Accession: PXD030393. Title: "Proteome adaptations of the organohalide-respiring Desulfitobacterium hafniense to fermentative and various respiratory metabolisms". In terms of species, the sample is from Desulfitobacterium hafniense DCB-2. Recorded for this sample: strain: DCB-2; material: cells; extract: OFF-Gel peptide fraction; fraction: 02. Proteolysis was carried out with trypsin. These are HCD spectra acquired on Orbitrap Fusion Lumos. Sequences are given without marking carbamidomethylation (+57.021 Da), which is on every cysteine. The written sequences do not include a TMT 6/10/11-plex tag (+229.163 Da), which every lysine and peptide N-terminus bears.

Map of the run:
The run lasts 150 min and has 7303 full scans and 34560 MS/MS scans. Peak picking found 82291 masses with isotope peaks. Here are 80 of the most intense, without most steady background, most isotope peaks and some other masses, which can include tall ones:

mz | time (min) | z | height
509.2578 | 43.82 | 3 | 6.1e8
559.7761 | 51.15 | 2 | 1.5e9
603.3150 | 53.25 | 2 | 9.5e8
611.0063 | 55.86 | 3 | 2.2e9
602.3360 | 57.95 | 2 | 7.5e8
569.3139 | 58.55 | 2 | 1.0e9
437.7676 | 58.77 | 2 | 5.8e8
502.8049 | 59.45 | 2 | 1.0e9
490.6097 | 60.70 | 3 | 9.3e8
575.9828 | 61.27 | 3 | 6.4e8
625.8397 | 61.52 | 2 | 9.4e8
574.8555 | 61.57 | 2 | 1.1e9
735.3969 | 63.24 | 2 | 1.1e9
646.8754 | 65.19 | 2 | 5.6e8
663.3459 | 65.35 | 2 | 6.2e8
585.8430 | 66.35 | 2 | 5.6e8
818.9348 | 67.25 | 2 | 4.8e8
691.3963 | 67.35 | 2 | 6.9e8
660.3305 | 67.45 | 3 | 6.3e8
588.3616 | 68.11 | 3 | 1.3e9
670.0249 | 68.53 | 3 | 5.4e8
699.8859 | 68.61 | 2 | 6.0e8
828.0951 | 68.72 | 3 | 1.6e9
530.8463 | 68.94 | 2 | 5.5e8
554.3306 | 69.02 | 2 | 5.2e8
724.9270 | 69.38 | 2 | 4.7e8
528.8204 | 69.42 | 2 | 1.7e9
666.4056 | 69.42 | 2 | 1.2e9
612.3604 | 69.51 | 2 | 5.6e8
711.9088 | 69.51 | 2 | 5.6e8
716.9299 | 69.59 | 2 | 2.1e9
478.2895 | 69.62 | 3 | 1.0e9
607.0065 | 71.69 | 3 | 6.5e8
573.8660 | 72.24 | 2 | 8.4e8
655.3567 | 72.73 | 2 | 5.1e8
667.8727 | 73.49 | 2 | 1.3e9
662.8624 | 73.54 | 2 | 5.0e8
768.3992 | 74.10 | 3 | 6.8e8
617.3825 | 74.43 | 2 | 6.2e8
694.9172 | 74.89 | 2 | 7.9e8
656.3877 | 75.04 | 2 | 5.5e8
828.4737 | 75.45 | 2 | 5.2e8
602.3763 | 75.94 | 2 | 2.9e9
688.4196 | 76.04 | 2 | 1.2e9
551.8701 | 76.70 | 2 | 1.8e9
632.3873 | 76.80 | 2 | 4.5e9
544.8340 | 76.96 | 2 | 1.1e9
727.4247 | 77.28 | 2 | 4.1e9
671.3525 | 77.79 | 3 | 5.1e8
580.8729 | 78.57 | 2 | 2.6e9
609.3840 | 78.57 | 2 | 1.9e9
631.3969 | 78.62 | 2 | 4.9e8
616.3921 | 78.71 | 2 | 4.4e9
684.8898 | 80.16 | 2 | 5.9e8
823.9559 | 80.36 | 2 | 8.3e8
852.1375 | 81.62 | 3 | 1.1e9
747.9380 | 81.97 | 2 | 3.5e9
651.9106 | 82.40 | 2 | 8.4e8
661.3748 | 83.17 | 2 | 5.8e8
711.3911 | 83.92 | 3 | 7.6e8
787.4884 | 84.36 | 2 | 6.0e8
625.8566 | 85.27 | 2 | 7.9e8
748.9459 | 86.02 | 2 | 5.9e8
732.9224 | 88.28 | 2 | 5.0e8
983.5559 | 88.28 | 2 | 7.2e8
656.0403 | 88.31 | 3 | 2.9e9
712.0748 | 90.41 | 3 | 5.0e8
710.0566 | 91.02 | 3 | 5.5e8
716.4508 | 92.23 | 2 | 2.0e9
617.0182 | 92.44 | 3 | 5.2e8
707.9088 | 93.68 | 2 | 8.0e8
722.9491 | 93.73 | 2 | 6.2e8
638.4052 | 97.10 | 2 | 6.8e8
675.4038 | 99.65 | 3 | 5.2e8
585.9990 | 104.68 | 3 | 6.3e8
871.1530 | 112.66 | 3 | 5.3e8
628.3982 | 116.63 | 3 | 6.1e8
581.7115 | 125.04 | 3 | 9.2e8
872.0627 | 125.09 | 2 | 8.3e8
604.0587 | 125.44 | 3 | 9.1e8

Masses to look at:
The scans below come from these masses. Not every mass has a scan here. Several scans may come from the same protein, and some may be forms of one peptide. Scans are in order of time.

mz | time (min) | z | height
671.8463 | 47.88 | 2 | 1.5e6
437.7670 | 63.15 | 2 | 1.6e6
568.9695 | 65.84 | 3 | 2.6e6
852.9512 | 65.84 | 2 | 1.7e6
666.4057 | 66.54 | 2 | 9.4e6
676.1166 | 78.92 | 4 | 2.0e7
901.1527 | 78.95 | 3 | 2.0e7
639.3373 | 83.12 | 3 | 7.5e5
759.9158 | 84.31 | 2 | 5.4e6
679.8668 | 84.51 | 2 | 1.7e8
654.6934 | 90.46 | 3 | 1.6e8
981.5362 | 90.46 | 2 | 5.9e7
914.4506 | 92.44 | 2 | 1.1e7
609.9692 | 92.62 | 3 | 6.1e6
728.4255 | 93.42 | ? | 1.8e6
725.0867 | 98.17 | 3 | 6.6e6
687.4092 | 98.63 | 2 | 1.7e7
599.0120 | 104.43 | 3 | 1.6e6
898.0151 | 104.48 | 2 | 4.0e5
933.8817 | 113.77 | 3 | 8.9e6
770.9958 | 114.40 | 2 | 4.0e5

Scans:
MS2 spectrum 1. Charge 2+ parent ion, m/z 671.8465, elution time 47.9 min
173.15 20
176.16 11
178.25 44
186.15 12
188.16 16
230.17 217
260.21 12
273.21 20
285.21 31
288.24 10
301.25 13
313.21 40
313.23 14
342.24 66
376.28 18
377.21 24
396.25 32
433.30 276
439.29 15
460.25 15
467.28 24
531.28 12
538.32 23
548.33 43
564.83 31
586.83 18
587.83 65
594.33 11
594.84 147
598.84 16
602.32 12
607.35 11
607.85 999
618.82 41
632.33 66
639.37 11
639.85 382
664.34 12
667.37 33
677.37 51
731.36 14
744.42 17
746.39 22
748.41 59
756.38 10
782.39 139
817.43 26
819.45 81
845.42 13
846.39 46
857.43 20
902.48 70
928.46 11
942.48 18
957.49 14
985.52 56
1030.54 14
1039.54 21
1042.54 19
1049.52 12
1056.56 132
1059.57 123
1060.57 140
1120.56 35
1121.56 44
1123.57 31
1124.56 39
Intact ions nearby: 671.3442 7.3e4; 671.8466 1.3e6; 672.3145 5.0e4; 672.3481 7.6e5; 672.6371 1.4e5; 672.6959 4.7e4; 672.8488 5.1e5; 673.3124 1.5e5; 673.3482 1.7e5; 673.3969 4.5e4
Top hit: M(+15.99)M(+15.99)AAEDGK
Reliability: 90%
Not ruled out: none found
Fragment annotation:
639.85	parent-CH4SO++
433.30	y(2)
230.17	tag ion
819.45	y(6)
902.48	y(7)-CH4SO
748.41	y(5)
677.37	y(4)
846.39	b(6)-CH4SO
548.33	y(3)
377.21	b(1)
376.28	y(1)
460.25	b(2)-CH4SO
731.36	b(5)-CH4SO
531.28	b(3)-CH4SO
602.32	b(4)-CH4SO

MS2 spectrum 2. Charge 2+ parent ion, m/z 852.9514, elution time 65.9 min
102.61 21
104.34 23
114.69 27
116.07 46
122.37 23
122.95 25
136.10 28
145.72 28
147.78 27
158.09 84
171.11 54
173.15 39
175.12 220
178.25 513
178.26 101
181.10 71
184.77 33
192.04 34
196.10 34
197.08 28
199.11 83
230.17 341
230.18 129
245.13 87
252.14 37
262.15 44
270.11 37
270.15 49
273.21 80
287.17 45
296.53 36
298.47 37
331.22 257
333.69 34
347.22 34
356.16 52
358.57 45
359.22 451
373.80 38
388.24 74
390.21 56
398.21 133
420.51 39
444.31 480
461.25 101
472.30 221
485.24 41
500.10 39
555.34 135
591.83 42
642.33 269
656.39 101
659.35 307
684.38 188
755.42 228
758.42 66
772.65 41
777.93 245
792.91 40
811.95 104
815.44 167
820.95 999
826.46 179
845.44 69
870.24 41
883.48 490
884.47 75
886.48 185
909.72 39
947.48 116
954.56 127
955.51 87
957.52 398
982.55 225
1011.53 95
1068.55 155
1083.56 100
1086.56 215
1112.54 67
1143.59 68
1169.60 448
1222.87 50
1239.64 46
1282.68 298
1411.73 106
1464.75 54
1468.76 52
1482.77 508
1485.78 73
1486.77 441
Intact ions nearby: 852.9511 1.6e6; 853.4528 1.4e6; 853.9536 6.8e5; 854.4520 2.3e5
Top hit: EIM(+15.99)EAAGVPTAQSR
Reliability: 99%
Not ruled out: none found
Fragment annotation:
820.95	parent-CH4SO++
883.48	b(7)-CH4SO
444.31	a(2)
359.22	b(1)
1169.60	y(12)-CH4SO
957.52	y(10)
230.17	tag ion
659.35	y(6)
1282.68	y(13)-CH4SO
642.33	y(6)-NH3
331.22	a(1)
755.42	b(5)-CH4SO
982.55	b(8)-CH4SO
472.30	b(2)
175.12	y(1)
1086.56	y(11)
684.38	b(4)-CH4SO
886.48	y(9)
826.46	b(6)-CH4SO
815.44	y(8)
1068.55	y(11)-H2O
555.34	b(3)-CH4SO
398.21	int(PTAQ)
947.48	b(7)
461.25	y(4)
245.13	y(2)-NH3
158.09	y(1)-NH3
758.42	y(7)
390.21	y(3)
270.15	int(PTA)
262.15	y(2)
485.24	int(PTAQS)
252.14	int(PTA-H2O)

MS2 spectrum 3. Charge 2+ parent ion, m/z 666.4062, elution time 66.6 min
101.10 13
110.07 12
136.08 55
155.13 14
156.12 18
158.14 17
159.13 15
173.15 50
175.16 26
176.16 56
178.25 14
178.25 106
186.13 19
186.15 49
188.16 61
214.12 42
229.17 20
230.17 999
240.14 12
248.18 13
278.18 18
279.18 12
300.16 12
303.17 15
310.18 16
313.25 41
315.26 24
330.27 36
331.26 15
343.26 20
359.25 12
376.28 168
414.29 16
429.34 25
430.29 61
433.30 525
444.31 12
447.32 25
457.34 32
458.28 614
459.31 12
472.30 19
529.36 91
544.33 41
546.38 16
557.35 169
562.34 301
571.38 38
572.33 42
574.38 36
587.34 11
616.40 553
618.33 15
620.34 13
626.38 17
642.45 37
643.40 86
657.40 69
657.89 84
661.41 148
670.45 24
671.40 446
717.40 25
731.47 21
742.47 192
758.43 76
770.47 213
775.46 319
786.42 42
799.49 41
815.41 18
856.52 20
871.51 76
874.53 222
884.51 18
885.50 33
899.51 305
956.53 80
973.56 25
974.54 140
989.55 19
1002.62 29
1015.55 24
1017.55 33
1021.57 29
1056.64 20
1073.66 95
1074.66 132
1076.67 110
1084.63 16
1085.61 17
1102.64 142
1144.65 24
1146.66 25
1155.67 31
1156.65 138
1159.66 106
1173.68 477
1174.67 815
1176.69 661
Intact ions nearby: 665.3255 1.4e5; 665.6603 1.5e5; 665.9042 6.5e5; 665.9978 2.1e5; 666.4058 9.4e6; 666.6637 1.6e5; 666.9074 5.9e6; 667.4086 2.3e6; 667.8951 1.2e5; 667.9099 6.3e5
Top hit: no confident match

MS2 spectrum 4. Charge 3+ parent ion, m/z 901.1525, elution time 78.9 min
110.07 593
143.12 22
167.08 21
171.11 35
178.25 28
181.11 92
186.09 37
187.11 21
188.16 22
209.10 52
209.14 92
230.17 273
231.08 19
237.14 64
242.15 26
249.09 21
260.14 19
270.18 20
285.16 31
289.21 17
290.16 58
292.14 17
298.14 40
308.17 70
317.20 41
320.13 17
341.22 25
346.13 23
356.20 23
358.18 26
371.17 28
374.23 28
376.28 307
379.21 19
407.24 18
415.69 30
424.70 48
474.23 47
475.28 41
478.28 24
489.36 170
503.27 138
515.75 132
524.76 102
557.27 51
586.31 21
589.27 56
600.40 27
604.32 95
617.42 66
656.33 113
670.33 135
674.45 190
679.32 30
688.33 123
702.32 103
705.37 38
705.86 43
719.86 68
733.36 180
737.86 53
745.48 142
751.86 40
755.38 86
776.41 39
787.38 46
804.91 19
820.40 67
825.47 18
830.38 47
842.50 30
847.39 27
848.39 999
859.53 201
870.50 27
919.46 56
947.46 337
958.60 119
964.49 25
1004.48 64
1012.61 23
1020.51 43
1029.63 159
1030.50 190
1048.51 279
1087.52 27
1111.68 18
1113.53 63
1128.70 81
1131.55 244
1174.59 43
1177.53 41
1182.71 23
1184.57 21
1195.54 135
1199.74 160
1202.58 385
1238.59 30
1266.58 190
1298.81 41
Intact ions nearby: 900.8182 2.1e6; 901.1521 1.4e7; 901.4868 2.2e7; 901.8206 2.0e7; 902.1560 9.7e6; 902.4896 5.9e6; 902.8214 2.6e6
Top hit: SGETEDVTM(+15.99)AHVAVAVNAGQIK
Reliability: 99%
Not ruled out: none found
Fragment annotation:
848.39	b(6)
110.07	immonium H
1202.58	b(10)-CH4SO
947.46	b(7)
376.28	y(1)
1048.51	b(8)
230.17	tag ion
1131.55	b(9)-CH4SO
859.53	y(6)
1030.50	b(8)-H2O
1266.58	b(10)
674.45	y(4)
733.36	b(5)
489.36	y(2)
1199.74	y(10)
1029.63	y(8)
745.48	y(5)
503.27	b(3)
1195.54	b(9)
958.60	y(7)
702.32	b(11)++
604.32	b(4)
209.14	int(HV-CO)
181.11	int(AH-CO)
1128.70	y(9)
308.17	int(AHV)
820.40	a(6)
617.42	y(3)
237.14	int(HV)
919.46	a(7)
209.10	int(AH)
830.38	b(6)-H2O
787.38	b(13)++
1020.51	a(8)
1177.53	b(9)-H2O
317.20	b(1)
475.28	a(3)
1298.81	y(11)
751.86	b(12)++
705.37	a(5)
186.09	int(NA)
171.11	int(VA)
285.16	int(AVN)
1238.59	a(10)
842.50	y(6)-NH3
371.17	int(NAGQ)
374.23	b(2)
600.40	y(3)-NH3
242.15	int(QI)
341.22	int(VAVA)
1182.71	y(10)-NH3
346.13	int(TED)
1012.61	y(8)-NH3
356.20	int(AVNA)
143.12	int(VA-CO)
249.09	int(TM(+15.99))
586.31	b(4)-H2O
270.18	int(VAV)
379.21	int(AHVA)
231.08	int(TM(+15.99)-H2O)
407.24	int(HVAV)
1111.68	y(9)-NH3
289.21	a(1)
320.13	int(TM(+15.99)A)

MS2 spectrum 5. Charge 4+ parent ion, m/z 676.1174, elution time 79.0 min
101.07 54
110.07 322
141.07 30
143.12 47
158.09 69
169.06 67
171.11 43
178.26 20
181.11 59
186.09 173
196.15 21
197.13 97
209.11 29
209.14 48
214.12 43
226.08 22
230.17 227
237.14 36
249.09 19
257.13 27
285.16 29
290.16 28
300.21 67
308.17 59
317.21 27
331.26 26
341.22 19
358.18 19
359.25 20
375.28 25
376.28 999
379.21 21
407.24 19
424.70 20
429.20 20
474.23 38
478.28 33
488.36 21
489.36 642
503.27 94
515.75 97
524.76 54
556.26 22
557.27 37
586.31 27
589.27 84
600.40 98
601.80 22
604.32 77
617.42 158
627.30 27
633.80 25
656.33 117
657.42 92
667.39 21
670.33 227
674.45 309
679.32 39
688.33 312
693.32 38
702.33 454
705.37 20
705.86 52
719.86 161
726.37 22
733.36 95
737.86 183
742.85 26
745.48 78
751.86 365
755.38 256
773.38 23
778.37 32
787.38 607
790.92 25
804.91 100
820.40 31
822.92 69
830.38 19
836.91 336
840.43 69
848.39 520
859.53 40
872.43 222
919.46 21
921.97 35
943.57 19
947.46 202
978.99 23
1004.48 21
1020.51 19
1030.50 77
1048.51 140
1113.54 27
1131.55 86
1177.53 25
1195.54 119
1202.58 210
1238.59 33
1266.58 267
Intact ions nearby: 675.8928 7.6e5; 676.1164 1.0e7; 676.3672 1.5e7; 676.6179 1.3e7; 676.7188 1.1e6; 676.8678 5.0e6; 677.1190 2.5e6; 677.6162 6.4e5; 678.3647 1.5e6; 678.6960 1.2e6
The same neutral mass as scan 4, in a different charge state and at about the same time. Shared peaks include that scan's b(12)++, b(13)++, y(1), y(2), y(3), y(4), y(5) and y(6).
Top hit: SGETEDVTM(+15.99)AHVAVAVNAGQIK
Reliability: 99%
Not ruled out: none found
Fragment annotation:
376.28	y(1)
489.36	y(2)
787.38	b(13)++
848.39	b(6)
702.33	b(11)++
751.86	b(12)++
836.91	b(14)++
110.07	immonium H
674.45	y(4)
1266.58	b(10)
230.17	tag ion
872.43	b(15)++
1202.58	b(10)-CH4SO
947.46	b(7)
186.09	int(NA)
617.42	y(3)
1048.51	b(8)
1195.54	b(9)
600.40	y(3)-NH3
733.36	b(5)
503.27	b(3)
657.42	y(4)-NH3
1131.55	b(9)-CH4SO
745.48	y(5)
604.32	b(4)
1030.50	b(8)-H2O
158.09	int(NA-CO)
181.11	int(AH-CO)
308.17	int(AHV)
101.07	immonium Q
209.14	int(HV-CO)
143.12	int(VA-CO)
214.12	int(VN)
171.11	int(VA)
859.53	y(6)
693.32	b(11)-H2O++
237.14	int(HV)
921.97	b(16)++
1238.59	a(10)
778.37	b(13)-H2O++
820.40	a(6)
285.16	int(AVN)
209.11	int(AH)
586.31	b(4)-H2O
317.21	b(1)
257.13	int(AGQ)
742.85	b(12)-H2O++
1177.53	b(9)-H2O
978.99	b(17)++
379.21	int(AHVA)
919.46	a(7)
705.37	a(5)
359.25	y(1)-NH3
1020.51	a(8)
830.38	b(6)-H2O
407.24	int(HVAV)
341.22	int(VAVA)
249.09	int(TM(+15.99))

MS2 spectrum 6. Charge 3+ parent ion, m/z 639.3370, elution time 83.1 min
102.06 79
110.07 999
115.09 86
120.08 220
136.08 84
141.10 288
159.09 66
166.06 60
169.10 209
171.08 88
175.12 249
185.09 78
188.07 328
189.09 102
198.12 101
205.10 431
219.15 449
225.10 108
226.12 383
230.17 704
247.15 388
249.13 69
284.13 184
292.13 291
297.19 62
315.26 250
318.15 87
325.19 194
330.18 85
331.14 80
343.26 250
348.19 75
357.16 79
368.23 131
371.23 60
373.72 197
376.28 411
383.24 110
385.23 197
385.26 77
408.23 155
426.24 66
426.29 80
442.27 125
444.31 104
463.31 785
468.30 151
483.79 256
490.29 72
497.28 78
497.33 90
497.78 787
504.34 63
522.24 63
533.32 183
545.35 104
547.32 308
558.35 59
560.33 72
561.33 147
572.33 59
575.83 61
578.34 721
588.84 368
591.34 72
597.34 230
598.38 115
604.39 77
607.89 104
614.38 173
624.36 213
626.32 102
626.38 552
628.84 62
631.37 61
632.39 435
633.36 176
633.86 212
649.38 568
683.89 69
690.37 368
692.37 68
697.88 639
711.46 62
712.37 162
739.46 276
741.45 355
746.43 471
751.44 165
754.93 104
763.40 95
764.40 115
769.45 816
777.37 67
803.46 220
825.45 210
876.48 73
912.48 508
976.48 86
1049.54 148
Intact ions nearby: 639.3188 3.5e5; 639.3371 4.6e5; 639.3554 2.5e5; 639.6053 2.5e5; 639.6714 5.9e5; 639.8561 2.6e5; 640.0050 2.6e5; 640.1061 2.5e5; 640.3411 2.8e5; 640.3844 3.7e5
Top hit: IM(+15.99)AEIHSLDEM(+15.99)PLR
Reliability: 90%
Not ruled out: none found
Fragment annotation:
110.07	immonium H
230.17	tag ion
626.38	b(4)-CH4SO
912.48	y(8)-CH4SO
690.37	b(4)
739.46	b(5)-CH4SO
315.26	a(1)
343.26	b(1)
175.12	y(1)
597.34	y(5)-CH4SO
803.46	b(5)
825.45	y(7)-CH4SO
712.37	y(6)-CH4SO
468.30	y(4)-CH4SO
1049.54	y(9)-CH4SO
561.33	b(3)
368.23	y(3)-NH3
497.33	b(3)-CH4SO
976.48	y(8)
426.29	b(2)-CH4SO
102.06	immonium E
385.26	y(3)
490.29	b(2)

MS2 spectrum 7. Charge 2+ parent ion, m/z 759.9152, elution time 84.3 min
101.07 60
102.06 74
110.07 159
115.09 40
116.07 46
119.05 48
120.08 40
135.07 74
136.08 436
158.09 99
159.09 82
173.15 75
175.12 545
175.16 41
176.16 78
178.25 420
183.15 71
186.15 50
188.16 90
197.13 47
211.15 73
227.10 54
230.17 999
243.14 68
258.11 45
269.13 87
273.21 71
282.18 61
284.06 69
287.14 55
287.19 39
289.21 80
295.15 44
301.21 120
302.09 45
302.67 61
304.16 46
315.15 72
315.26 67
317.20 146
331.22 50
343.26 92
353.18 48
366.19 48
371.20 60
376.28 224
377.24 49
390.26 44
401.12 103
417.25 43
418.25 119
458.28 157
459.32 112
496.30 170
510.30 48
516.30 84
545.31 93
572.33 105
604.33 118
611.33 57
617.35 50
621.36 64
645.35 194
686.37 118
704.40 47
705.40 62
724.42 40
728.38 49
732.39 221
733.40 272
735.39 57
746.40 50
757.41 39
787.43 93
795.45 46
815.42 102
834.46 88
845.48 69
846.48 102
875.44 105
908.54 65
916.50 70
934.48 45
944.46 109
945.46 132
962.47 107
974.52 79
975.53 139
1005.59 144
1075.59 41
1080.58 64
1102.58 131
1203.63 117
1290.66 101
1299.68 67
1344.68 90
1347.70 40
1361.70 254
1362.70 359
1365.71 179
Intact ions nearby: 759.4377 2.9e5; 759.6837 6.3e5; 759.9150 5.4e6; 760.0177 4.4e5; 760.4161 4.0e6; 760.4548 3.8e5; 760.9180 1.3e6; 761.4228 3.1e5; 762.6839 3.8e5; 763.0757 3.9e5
Top hit: STWQIEQLER
Reliability: 99%
Not ruled out: none found
Fragment annotation:
230.17	tag ion
175.12	y(1)
732.39	b(4)
317.20	b(1)
1102.58	b(7)
418.25	b(2)
604.33	b(3)
158.09	y(1)-NH3
545.31	y(4)
159.09	immonium W
289.21	a(1)
974.52	b(6)
102.06	immonium E
845.48	b(5)
101.07	immonium Q
287.14	y(2)-NH3
704.40	a(4)
304.16	y(2)
390.26	a(2)
417.25	y(3)

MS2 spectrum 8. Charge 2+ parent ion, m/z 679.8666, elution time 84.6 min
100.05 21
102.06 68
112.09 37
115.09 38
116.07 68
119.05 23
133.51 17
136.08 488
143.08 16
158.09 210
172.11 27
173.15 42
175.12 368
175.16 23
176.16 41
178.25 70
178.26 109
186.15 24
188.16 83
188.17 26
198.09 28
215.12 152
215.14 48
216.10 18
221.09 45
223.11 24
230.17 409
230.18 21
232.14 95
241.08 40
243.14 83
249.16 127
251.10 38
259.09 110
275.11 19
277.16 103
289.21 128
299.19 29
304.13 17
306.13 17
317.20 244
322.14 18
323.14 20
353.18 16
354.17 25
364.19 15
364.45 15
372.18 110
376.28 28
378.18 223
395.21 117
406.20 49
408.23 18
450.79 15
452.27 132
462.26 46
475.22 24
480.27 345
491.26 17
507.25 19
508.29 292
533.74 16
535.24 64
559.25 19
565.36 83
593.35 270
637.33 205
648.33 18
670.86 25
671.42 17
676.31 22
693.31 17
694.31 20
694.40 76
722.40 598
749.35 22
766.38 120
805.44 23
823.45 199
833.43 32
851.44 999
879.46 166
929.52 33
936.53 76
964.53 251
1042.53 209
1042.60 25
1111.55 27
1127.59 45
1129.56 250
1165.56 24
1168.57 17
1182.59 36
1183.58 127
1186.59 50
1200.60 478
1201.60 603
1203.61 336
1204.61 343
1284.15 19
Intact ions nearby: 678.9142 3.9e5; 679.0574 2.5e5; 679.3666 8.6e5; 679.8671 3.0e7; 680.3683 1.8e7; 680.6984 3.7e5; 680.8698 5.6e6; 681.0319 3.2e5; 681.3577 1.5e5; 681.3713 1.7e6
Top hit: SYIEEIYGR
Reliability: 99%
Not ruled out: none found
Fragment annotation:
851.44	b(5)
722.40	b(4)
136.08	immonium Y
230.17	tag ion
175.12	y(1)
480.27	b(2)
508.29	y(4)
593.35	b(3)
964.53	b(6)
317.20	b(1)
378.18	y(3)-NH3
158.09	y(1)-NH3
1042.53	y(8)
637.33	y(5)
823.45	a(5)
879.46	y(7)
215.12	y(2)-NH3
452.27	a(2)
289.21	a(1)
249.16	int(YI-CO)
766.38	y(6)
395.21	y(3)
259.09	int(EE)
372.18	int(IEE)
277.16	int(YI)
232.14	y(2)
565.36	a(3)
243.14	int(IE)
936.53	a(6)
694.40	a(4)
102.06	immonium E
535.24	int(YIEE)
406.20	int(YIE)
215.14	int(IE-CO)
462.26	b(2)-H2O
221.09	int(YG)
1127.59	b(7)
241.08	int(EE-H2O)
112.09	immonium R-NH3
833.43	b(5)-H2O
354.17	int(IEE-H2O)
670.86	parent-H2O++
749.35	y(6)-NH3
491.26	y(4)-NH3

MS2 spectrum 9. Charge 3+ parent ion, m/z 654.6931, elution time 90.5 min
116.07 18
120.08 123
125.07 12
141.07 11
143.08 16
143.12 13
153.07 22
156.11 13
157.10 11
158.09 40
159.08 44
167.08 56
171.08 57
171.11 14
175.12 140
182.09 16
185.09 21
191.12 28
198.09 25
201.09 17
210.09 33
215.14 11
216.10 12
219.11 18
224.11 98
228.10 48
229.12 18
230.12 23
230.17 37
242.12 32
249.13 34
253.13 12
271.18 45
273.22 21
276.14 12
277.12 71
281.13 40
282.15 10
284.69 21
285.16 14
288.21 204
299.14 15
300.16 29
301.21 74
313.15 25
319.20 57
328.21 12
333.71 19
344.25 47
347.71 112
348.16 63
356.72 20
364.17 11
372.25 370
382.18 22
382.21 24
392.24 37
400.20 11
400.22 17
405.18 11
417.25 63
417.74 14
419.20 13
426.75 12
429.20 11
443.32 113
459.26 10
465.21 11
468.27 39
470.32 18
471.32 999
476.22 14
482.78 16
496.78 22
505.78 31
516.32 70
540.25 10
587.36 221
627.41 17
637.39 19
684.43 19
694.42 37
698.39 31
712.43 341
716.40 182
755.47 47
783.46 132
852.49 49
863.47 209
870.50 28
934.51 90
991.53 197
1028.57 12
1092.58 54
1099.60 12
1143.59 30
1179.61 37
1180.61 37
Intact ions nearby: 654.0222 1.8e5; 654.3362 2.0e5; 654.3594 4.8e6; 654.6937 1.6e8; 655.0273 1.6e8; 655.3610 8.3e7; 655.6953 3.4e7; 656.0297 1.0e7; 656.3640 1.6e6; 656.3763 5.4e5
Top hit: AAVPSGASTGAFEAVELR
Reliability: 99%
Not ruled out: none found
Fragment annotation:
471.32	b(3)
372.25	b(2)
712.43	b(6)
587.36	y(5)
863.47	y(7)
288.21	y(2)
991.53	y(9)
716.40	y(6)
175.12	y(1)
783.46	b(7)
120.08	immonium F
443.32	a(3)
224.11	int(PSG-H2O)
934.51	y(8)
301.21	b(1)
277.12	int(FE)
516.32	y(4)
417.25	y(3)
348.16	int(AFE)
167.08	int(PS-H2O)
1092.58	y(10)
852.49	b(8)-H2O
344.25	a(2)
755.47	a(7)
271.18	y(2)-NH3
159.08	int(AS)
158.09	y(1)-NH3
1180.61	y(11) iso1
1179.61	y(11)
694.42	b(6)-H2O
230.17	tag ion
249.13	int(FE-CO)
242.12	int(PSG)
698.39	y(6)-H2O
300.16	int(EAV)
191.12	int(AF-CO)
870.50	b(8)
198.09	int(SGA-H2O)
313.15	int(PSGA)
230.12	int(TGA)
273.22	a(1)
185.09	int(PS)
684.43	a(6)
637.39	b(5)-H2O
219.11	int(AF)
229.12	int(VE)
400.22	y(3)-NH3
201.09	int(EA)
171.11	int(AV)
143.12	int(AV-CO)
419.20	int(AFEA)
1099.60	b(11)
1028.57	b(10)
276.14	int(GAF)
216.10	int(SGA)
405.18	int(GAFE)
157.10	int(PS-CO)
141.07	int(AS-H2O)
429.20	int(EAVE)
282.15	int(EAV-H2O)

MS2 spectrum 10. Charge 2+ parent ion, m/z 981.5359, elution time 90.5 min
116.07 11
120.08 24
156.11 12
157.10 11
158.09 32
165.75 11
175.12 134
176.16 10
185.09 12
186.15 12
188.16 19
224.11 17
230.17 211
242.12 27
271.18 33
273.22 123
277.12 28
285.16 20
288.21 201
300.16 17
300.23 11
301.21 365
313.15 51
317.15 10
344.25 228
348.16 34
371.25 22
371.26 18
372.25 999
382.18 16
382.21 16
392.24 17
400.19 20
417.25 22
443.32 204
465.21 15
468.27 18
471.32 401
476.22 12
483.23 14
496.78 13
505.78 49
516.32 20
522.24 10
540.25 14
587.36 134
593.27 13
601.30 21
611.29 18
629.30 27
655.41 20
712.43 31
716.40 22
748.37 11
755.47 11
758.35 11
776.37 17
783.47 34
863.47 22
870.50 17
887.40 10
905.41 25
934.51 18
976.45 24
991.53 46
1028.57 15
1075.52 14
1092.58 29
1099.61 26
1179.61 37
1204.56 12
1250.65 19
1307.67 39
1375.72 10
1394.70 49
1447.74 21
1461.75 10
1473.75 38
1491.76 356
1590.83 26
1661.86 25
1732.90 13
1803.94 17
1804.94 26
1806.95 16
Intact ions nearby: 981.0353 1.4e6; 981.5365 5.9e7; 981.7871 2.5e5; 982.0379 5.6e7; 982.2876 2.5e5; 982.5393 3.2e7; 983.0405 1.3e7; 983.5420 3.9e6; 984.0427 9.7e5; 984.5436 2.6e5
The same neutral mass as scan 9, in a different charge state and at about the same time. The peaks in common include that scan's y(4), y(5), y(6), y(7), y(8), y(9), y(10) and y(11).
Top hit: AAVPSGASTGAFEAVELR
Reliability: 99%
Not ruled out: none found
Fragment annotation:
372.25	b(2)
471.32	b(3)
301.21	b(1)
1491.76	y(15)
344.25	a(2)
230.17	tag ion
443.32	a(3)
288.21	y(2)
175.12	y(1)
587.36	y(5)
273.22	a(1)
313.15	int(PSGA)
1394.70	y(14)
991.53	y(9)
1307.67	y(13)
1473.75	y(15)-H2O
1179.61	y(11)
348.16	int(AFE)
783.47	b(7)
271.18	y(2)-NH3
158.09	y(1)-NH3
712.43	b(6)
1092.58	y(10)
277.12	int(FE)
242.12	int(PSG)
1590.83	y(16)
1099.61	b(11)
1661.86	y(17)
120.08	immonium F
863.47	y(7)
417.25	y(3)
716.40	y(6)
400.19	int(PSGAS)
516.32	y(4)
655.41	b(5)
1250.65	y(12)
934.51	y(8)
300.16	int(EAV)
870.50	b(8)
224.11	int(PSG-H2O)
1028.57	b(10)
185.09	int(PS)
157.10	int(PS-CO)
755.47	a(7)
1375.72	b(13)
317.15	int(GAST)

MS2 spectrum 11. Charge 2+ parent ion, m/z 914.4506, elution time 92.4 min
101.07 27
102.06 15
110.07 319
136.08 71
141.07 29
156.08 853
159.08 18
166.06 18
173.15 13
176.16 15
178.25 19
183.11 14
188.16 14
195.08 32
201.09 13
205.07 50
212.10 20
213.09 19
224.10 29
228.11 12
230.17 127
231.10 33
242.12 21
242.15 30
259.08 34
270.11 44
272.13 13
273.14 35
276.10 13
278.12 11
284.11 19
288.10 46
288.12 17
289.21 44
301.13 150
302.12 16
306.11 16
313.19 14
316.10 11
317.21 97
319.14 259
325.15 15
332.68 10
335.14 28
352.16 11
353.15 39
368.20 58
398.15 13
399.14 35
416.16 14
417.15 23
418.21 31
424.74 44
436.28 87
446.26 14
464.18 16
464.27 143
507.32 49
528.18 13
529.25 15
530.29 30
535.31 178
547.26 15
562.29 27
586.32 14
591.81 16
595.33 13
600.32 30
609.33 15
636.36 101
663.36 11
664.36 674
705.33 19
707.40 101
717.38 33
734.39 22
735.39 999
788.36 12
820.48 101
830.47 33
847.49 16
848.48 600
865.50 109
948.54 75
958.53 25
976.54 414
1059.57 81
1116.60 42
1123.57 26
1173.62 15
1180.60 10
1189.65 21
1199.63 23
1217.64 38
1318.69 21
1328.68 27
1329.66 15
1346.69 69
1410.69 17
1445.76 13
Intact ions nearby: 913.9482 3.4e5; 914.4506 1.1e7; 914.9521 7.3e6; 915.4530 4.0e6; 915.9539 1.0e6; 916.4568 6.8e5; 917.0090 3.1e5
Top hit: SFAEALQM(+15.99)GTEVYH
Reliability: 99%
Not ruled out: none found
Fragment annotation:
735.39	b(5)
156.08	y(1)
664.36	b(4)
848.48	b(6)
976.54	b(7)
110.07	immonium H
319.14	y(2)
535.31	b(3)
301.13	y(2)-H2O
464.27	b(2)
230.17	tag ion
707.40	a(5)
636.36	a(4)
820.48	a(6)
317.21	b(1)
436.28	a(2)
1059.57	b(8)-CH4SO
948.54	a(7)
136.08	immonium Y
1346.69	b(11)-CH4SO
205.07	int(M(+15.99)G)
507.32	a(3)
288.10	int(M(+15.99)GT-H2O)
270.11	int(GTE-H2O)
289.21	a(1)
1116.60	b(9)-CH4SO
1217.64	b(10)-CH4SO
830.47	b(6)-H2O
231.10	int(TE)
717.38	b(5)-H2O
418.21	y(3)
242.15	int(LQ)
141.07	int(GT-H2O)
101.07	immonium Q
1123.57	b(8)
958.53	b(7)-H2O
213.09	int(TE-H2O)
705.33	y(6)
159.08	int(GT)
1410.69	b(11)
288.12	int(GTE)
306.11	int(M(+15.99)GT)
547.26	y(4)
102.06	immonium E
529.25	y(4)-H2O
313.19	int(ALQ)
446.26	b(2)-H2O
276.10	int(QM(+15.99))
272.13	int(AEA)
1445.76	b(12)-CH4SO
201.09	int(AE)
788.36	y(7)-CH4SO
1180.60	b(9)

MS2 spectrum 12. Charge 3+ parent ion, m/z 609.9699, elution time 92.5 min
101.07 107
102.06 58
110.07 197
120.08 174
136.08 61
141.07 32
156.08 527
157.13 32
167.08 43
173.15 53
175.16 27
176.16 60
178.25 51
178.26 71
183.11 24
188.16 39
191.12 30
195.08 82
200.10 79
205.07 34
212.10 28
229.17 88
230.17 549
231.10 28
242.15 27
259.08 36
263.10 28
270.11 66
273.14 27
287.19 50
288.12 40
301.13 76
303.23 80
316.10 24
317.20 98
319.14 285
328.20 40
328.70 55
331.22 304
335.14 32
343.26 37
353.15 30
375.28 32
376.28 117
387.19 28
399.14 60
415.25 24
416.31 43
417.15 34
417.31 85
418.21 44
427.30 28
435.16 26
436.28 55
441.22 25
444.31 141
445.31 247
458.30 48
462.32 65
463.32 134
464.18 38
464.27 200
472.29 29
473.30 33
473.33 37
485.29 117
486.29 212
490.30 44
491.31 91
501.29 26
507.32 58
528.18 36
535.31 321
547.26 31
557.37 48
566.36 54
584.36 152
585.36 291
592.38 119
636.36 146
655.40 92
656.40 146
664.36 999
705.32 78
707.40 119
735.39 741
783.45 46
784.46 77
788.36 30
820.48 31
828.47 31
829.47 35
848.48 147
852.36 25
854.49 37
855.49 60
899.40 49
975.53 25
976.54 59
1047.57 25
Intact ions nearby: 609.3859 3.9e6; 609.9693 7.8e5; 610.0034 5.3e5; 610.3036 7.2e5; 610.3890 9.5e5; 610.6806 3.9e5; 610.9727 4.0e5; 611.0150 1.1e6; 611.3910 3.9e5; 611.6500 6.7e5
Same neutral mass as scan 11, in a different charge state and at about the same time. Recurring here: that scan's b(5), b(6), b(7), y(1), y(2), y(3), y(4) and y(6).
Top hit: SFAEALQM(+15.99)GTEVYH
Reliability: 99%
Not ruled out: none found
Fragment annotation:
664.36	b(4)
735.39	b(5)
230.17	tag ion
156.08	y(1)
535.31	b(3)
319.14	y(2)
464.27	b(2)
110.07	immonium H
120.08	immonium F
848.48	b(6)
636.36	a(4)
707.40	a(5)
101.07	immonium Q
317.20	b(1)
705.32	y(6)
301.13	y(2)-H2O
270.11	int(GTE-H2O)
136.08	immonium Y
976.54	b(7)
507.32	a(3)
102.06	immonium E
436.28	a(2)
418.21	y(3)
288.12	int(GTE)
205.07	int(M(+15.99)G)
820.48	a(6)
547.26	y(4)
788.36	y(7)-CH4SO
231.10	int(TE)
387.19	int(GTEV)
242.15	int(LQ)
435.16	int(M(+15.99)GTE)
852.36	y(7)

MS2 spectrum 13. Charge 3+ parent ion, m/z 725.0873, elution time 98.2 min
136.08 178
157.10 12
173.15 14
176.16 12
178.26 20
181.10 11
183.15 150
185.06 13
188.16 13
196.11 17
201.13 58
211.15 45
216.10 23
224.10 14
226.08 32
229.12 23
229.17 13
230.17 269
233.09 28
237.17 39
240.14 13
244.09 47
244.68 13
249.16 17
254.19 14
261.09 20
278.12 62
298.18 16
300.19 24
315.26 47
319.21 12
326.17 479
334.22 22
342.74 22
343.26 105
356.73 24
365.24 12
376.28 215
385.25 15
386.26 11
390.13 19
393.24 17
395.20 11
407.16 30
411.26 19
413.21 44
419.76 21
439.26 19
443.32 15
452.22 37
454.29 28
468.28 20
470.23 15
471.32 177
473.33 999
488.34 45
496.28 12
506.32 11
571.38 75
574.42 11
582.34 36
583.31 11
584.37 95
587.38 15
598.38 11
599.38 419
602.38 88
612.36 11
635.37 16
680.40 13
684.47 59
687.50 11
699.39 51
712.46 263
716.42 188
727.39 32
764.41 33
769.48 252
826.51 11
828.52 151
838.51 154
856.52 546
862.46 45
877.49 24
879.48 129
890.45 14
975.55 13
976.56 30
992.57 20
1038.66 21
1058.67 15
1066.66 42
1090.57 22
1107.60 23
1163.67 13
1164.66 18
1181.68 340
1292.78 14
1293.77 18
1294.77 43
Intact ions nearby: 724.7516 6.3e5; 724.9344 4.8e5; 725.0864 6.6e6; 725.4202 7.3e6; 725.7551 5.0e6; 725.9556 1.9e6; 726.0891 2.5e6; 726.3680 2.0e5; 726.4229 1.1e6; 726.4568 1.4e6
Top hit: IQQIGSPIDIYNEPK
Reliability: 99%
Not ruled out: none found
Fragment annotation:
473.33	y(2)
856.52	b(6)
326.17	int(PID)
599.38	b(3)
1181.68	b(9)
230.17	tag ion
712.46	b(4)
769.48	b(5)
376.28	y(1)
716.42	y(4)
136.08	immonium Y
471.32	b(2)
838.51	b(6)-H2O
828.52	a(6)
183.15	int(PI-CO)
879.48	y(5)
343.26	b(1)
584.37	y(3)-H2O
602.38	y(3)
571.38	a(3)
278.12	int(YN)
684.47	a(4)
201.13	int(ID-CO)
699.39	y(4)-NH3
244.09	int(NE)
315.26	a(1)
862.46	y(5)-NH3
211.15	int(PI)
413.21	int(SPID)
1294.77	b(10)
1066.66	b(8)
237.17	y(2)++
226.08	int(NE-H2O)
407.16	int(YNE)
454.29	b(2)-NH3
1107.60	y(7)
216.10	int(NE-CO)
229.12	int(ID)
1090.57	y(7)-NH3
1038.66	a(8)
992.57	y(6)
439.26	int(PIDI)
1164.66	b(9)-NH3
298.18	int(SPI)
443.32	a(2)
1163.67	b(9)-H2O
975.55	y(6)-NH3
Probably co-isolated: YLEEIVVK, charge 2, m/z 725.96; its peaks: b(2) 506.32, y(3) 574.42, b(3) 635.37, y(4) 687.50, b(4) 764.41, b(5) 877.49, b(6) 976.56, y(7) 1058.67

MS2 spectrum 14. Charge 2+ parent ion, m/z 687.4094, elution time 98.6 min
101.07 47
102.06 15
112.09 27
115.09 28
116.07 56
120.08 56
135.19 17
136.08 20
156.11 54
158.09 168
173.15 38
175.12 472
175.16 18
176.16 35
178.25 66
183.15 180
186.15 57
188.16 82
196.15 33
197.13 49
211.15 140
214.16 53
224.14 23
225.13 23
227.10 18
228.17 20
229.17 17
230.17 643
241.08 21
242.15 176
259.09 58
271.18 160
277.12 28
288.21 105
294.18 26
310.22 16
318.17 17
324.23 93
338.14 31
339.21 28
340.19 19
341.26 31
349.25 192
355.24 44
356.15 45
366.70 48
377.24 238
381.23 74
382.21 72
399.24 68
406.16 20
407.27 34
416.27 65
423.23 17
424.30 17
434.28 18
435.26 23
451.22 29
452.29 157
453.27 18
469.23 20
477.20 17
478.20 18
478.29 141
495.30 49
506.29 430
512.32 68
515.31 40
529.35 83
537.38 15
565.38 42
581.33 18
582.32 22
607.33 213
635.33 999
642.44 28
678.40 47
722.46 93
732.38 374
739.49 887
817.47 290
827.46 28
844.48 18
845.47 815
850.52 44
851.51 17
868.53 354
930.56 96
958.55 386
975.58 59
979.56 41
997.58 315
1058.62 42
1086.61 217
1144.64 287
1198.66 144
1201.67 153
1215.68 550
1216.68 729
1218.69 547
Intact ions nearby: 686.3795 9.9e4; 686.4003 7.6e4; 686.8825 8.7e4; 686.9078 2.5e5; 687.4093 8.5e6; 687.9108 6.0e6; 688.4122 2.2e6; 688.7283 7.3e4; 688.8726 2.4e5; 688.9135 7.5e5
Top hit: FEEPILQIR
Reliability: 99%
Not ruled out: none found
Fragment annotation:
635.33	b(3)
739.49	y(6)
845.47	b(5)
230.17	tag ion
175.12	y(1)
506.29	b(2)
958.55	b(6)
732.38	b(4)
868.53	y(7)
997.58	y(8)
817.47	a(5)
377.24	b(1)
1086.61	b(7)
607.33	a(3)
349.25	a(1)
183.15	int(PI-CO)
242.15	int(LQ)
158.09	y(1)-NH3
271.18	y(2)-NH3
452.29	int(PILQ)
478.29	a(2)
211.15	int(PI)
288.21	y(2)
930.56	a(6)
722.46	y(6)-NH3
324.23	int(PIL)
529.35	y(4)
512.32	y(4)-NH3
399.24	y(3)-NH3
416.27	y(3)
259.09	int(EE)
120.08	immonium F
214.16	int(LQ-CO)
678.40	parent-H2O++
101.07	immonium Q
356.15	int(EEP)
850.52	y(7)-H2O
355.24	int(ILQ)
565.38	int(PILQI)
1058.62	a(7)
979.56	y(8)-H2O
338.14	int(EEP-H2O)
827.46	b(5)-H2O
642.44	y(5)
112.09	immonium R-NH3
241.08	int(EE-H2O)
469.23	int(EEPI)
340.19	int(EPI)
453.27	int(EPIL)
227.10	int(EP)
851.51	y(7)-NH3
102.06	immonium E

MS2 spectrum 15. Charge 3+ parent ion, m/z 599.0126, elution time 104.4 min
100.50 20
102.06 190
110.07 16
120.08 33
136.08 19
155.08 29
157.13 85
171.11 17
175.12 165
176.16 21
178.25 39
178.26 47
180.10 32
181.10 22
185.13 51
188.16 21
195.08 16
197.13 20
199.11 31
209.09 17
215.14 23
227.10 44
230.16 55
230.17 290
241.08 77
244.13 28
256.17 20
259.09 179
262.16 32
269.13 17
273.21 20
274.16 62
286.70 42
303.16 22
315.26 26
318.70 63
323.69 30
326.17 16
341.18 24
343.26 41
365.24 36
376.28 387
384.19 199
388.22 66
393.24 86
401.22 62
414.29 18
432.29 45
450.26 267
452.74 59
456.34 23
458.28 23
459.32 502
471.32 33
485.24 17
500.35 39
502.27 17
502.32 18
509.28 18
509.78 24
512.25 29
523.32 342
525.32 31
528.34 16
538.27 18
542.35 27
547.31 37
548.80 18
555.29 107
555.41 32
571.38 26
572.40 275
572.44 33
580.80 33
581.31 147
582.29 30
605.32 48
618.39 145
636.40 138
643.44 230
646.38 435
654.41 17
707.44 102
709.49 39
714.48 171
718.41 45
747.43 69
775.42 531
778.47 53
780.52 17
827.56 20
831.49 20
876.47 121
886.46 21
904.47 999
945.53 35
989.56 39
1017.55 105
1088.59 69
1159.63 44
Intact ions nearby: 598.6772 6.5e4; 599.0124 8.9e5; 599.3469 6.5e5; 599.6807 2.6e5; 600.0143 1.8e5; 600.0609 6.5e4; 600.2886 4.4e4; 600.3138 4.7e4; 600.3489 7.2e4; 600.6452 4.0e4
Top hit: YGPVEELAALM(+15.99)K
Reliability: 99%
Not ruled out: none found
Fragment annotation:
904.47	b(6)
775.42	b(5)
459.32	y(2)-CH4SO
646.38	b(4)
376.28	y(1)
523.32	y(2)
230.17	tag ion
572.40	y(3)-CH4SO
450.26	b(2)
643.44	y(4)-CH4SO
102.06	immonium E
259.09	int(EE)
714.48	y(5)-CH4SO
618.39	y(3)-H2O
636.40	y(3)
876.47	a(6)
1017.55	b(7)
707.44	y(4)
393.24	b(1)
157.13	int(LA-CO)
241.08	int(EE-H2O)
747.43	a(5)
1088.59	b(8)
318.70	y(3)++
230.16	y(2)-CH4SO++
778.47	y(5)
185.13	int(LA)
1159.63	b(9)
286.70	y(3)-CH4SO++
989.56	a(7)
547.31	b(3)
365.24	a(1)
262.16	y(2)++
155.08	int(GP)
886.46	b(6)-H2O
256.17	int(LAA)
197.13	int(PV)
827.56	y(6)-CH4SO
136.08	immonium Y
326.17	int(PVE)

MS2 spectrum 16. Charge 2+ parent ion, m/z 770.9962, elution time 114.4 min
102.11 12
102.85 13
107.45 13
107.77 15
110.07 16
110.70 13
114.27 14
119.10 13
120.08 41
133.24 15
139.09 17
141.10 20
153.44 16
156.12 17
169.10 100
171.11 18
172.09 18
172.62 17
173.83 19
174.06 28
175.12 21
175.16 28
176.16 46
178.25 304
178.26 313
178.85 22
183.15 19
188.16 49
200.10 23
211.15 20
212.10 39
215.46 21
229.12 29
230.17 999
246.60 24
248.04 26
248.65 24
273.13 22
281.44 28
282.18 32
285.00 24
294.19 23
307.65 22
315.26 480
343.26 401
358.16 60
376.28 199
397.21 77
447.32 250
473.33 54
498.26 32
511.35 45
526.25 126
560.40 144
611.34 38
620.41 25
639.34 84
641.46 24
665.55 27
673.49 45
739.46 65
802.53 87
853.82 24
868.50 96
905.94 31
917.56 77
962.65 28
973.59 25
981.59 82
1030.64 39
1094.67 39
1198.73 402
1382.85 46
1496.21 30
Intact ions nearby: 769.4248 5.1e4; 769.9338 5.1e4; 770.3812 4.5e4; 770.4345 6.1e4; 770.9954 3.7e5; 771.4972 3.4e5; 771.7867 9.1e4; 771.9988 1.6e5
Top hit: IPAIDELIAK
Reliability: 99%
Not ruled out: none found
Fragment annotation:
230.17	tag ion
315.26	a(1)
1198.73	y(9)
343.26	b(1)
447.32	y(2)
376.28	y(1)
560.40	y(3)
526.25	int(PAIDE)
169.10	int(PA)
868.50	b(6)
802.53	y(5)
639.34	int(PAIDEL)
981.59	b(7)
397.21	int(PAID)
917.56	y(6)
739.46	b(5)
358.16	int(IDE)
511.35	b(3)
673.49	y(4)
1030.64	y(7)
1094.67	b(8)
282.18	int(PAI)
229.12	int(ID)
141.10	int(PA-CO)

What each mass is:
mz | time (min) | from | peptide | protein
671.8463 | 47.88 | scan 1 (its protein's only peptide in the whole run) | M(+15.99)M(+15.99)AAEDGK | Methyltransferase type 11 (B8FR67) (rests on one peptide)
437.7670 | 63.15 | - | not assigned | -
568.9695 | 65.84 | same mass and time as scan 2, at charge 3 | EIM(+15.99)EAAGVPTAQSR | purD
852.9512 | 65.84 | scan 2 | EIM(+15.99)EAAGVPTAQSR | purD
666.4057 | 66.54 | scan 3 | not assigned | -
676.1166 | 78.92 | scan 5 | SGETEDVTM(+15.99)AHVAVAVNAGQIK | eno2
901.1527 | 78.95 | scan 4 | SGETEDVTM(+15.99)AHVAVAVNAGQIK | eno2
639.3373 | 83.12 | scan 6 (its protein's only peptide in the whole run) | IM(+15.99)AEIHSLDEM(+15.99)PLR | Plasmid stabilization system (B8FPN2) (rests on one peptide)
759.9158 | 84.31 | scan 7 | STWQIEQLER | Asp/Glu/hydantoin racemase (B8G0V0)
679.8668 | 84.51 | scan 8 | SYIEEIYGR | eno2
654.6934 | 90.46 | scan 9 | AAVPSGASTGAFEAVELR | eno2
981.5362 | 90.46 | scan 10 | AAVPSGASTGAFEAVELR | eno2
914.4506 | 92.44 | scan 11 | SFAEALQM(+15.99)GTEVYH | eno2
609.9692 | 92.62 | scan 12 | SFAEALQM(+15.99)GTEVYH | eno2
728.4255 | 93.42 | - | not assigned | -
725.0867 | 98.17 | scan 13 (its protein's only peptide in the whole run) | IQQIGSPIDIYNEPK | potA (rests on one peptide)
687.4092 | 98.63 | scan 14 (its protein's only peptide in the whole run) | FEEPILQIR | Molybdopterin molybdenumtransferase (B8FWH4) (rests on one peptide)
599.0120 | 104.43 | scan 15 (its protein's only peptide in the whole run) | YGPVEELAALM(+15.99)K | 4Fe-4S ferredoxin iron-sulfur binding domain protein (B8FQQ6) (rests on one peptide)
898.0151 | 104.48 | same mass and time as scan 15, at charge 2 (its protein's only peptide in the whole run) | YGPVEELAALM(+15.99)K | 4Fe-4S ferredoxin iron-sulfur binding domain protein (B8FQQ6) (rests on one peptide)
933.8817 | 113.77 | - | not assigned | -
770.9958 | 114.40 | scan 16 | IPAIDELIAK | Asp/Glu/hydantoin racemase (B8G0V0)

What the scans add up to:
- Scans 4, 5, 8, 9, 10, 11 and 12: 4 peptides of Enolase 2 (eno2, Q24MW5). These scans cover residues 2-10, 35-52, 174-187 and 367-388 of its 425 residues.
- Scans 7 and 16: 2 peptides of Asp/Glu/hydantoin racemase (Dhaf_0302, B8G0V0). These scans cover residues 138-147 and 203-212 of its 250 residues.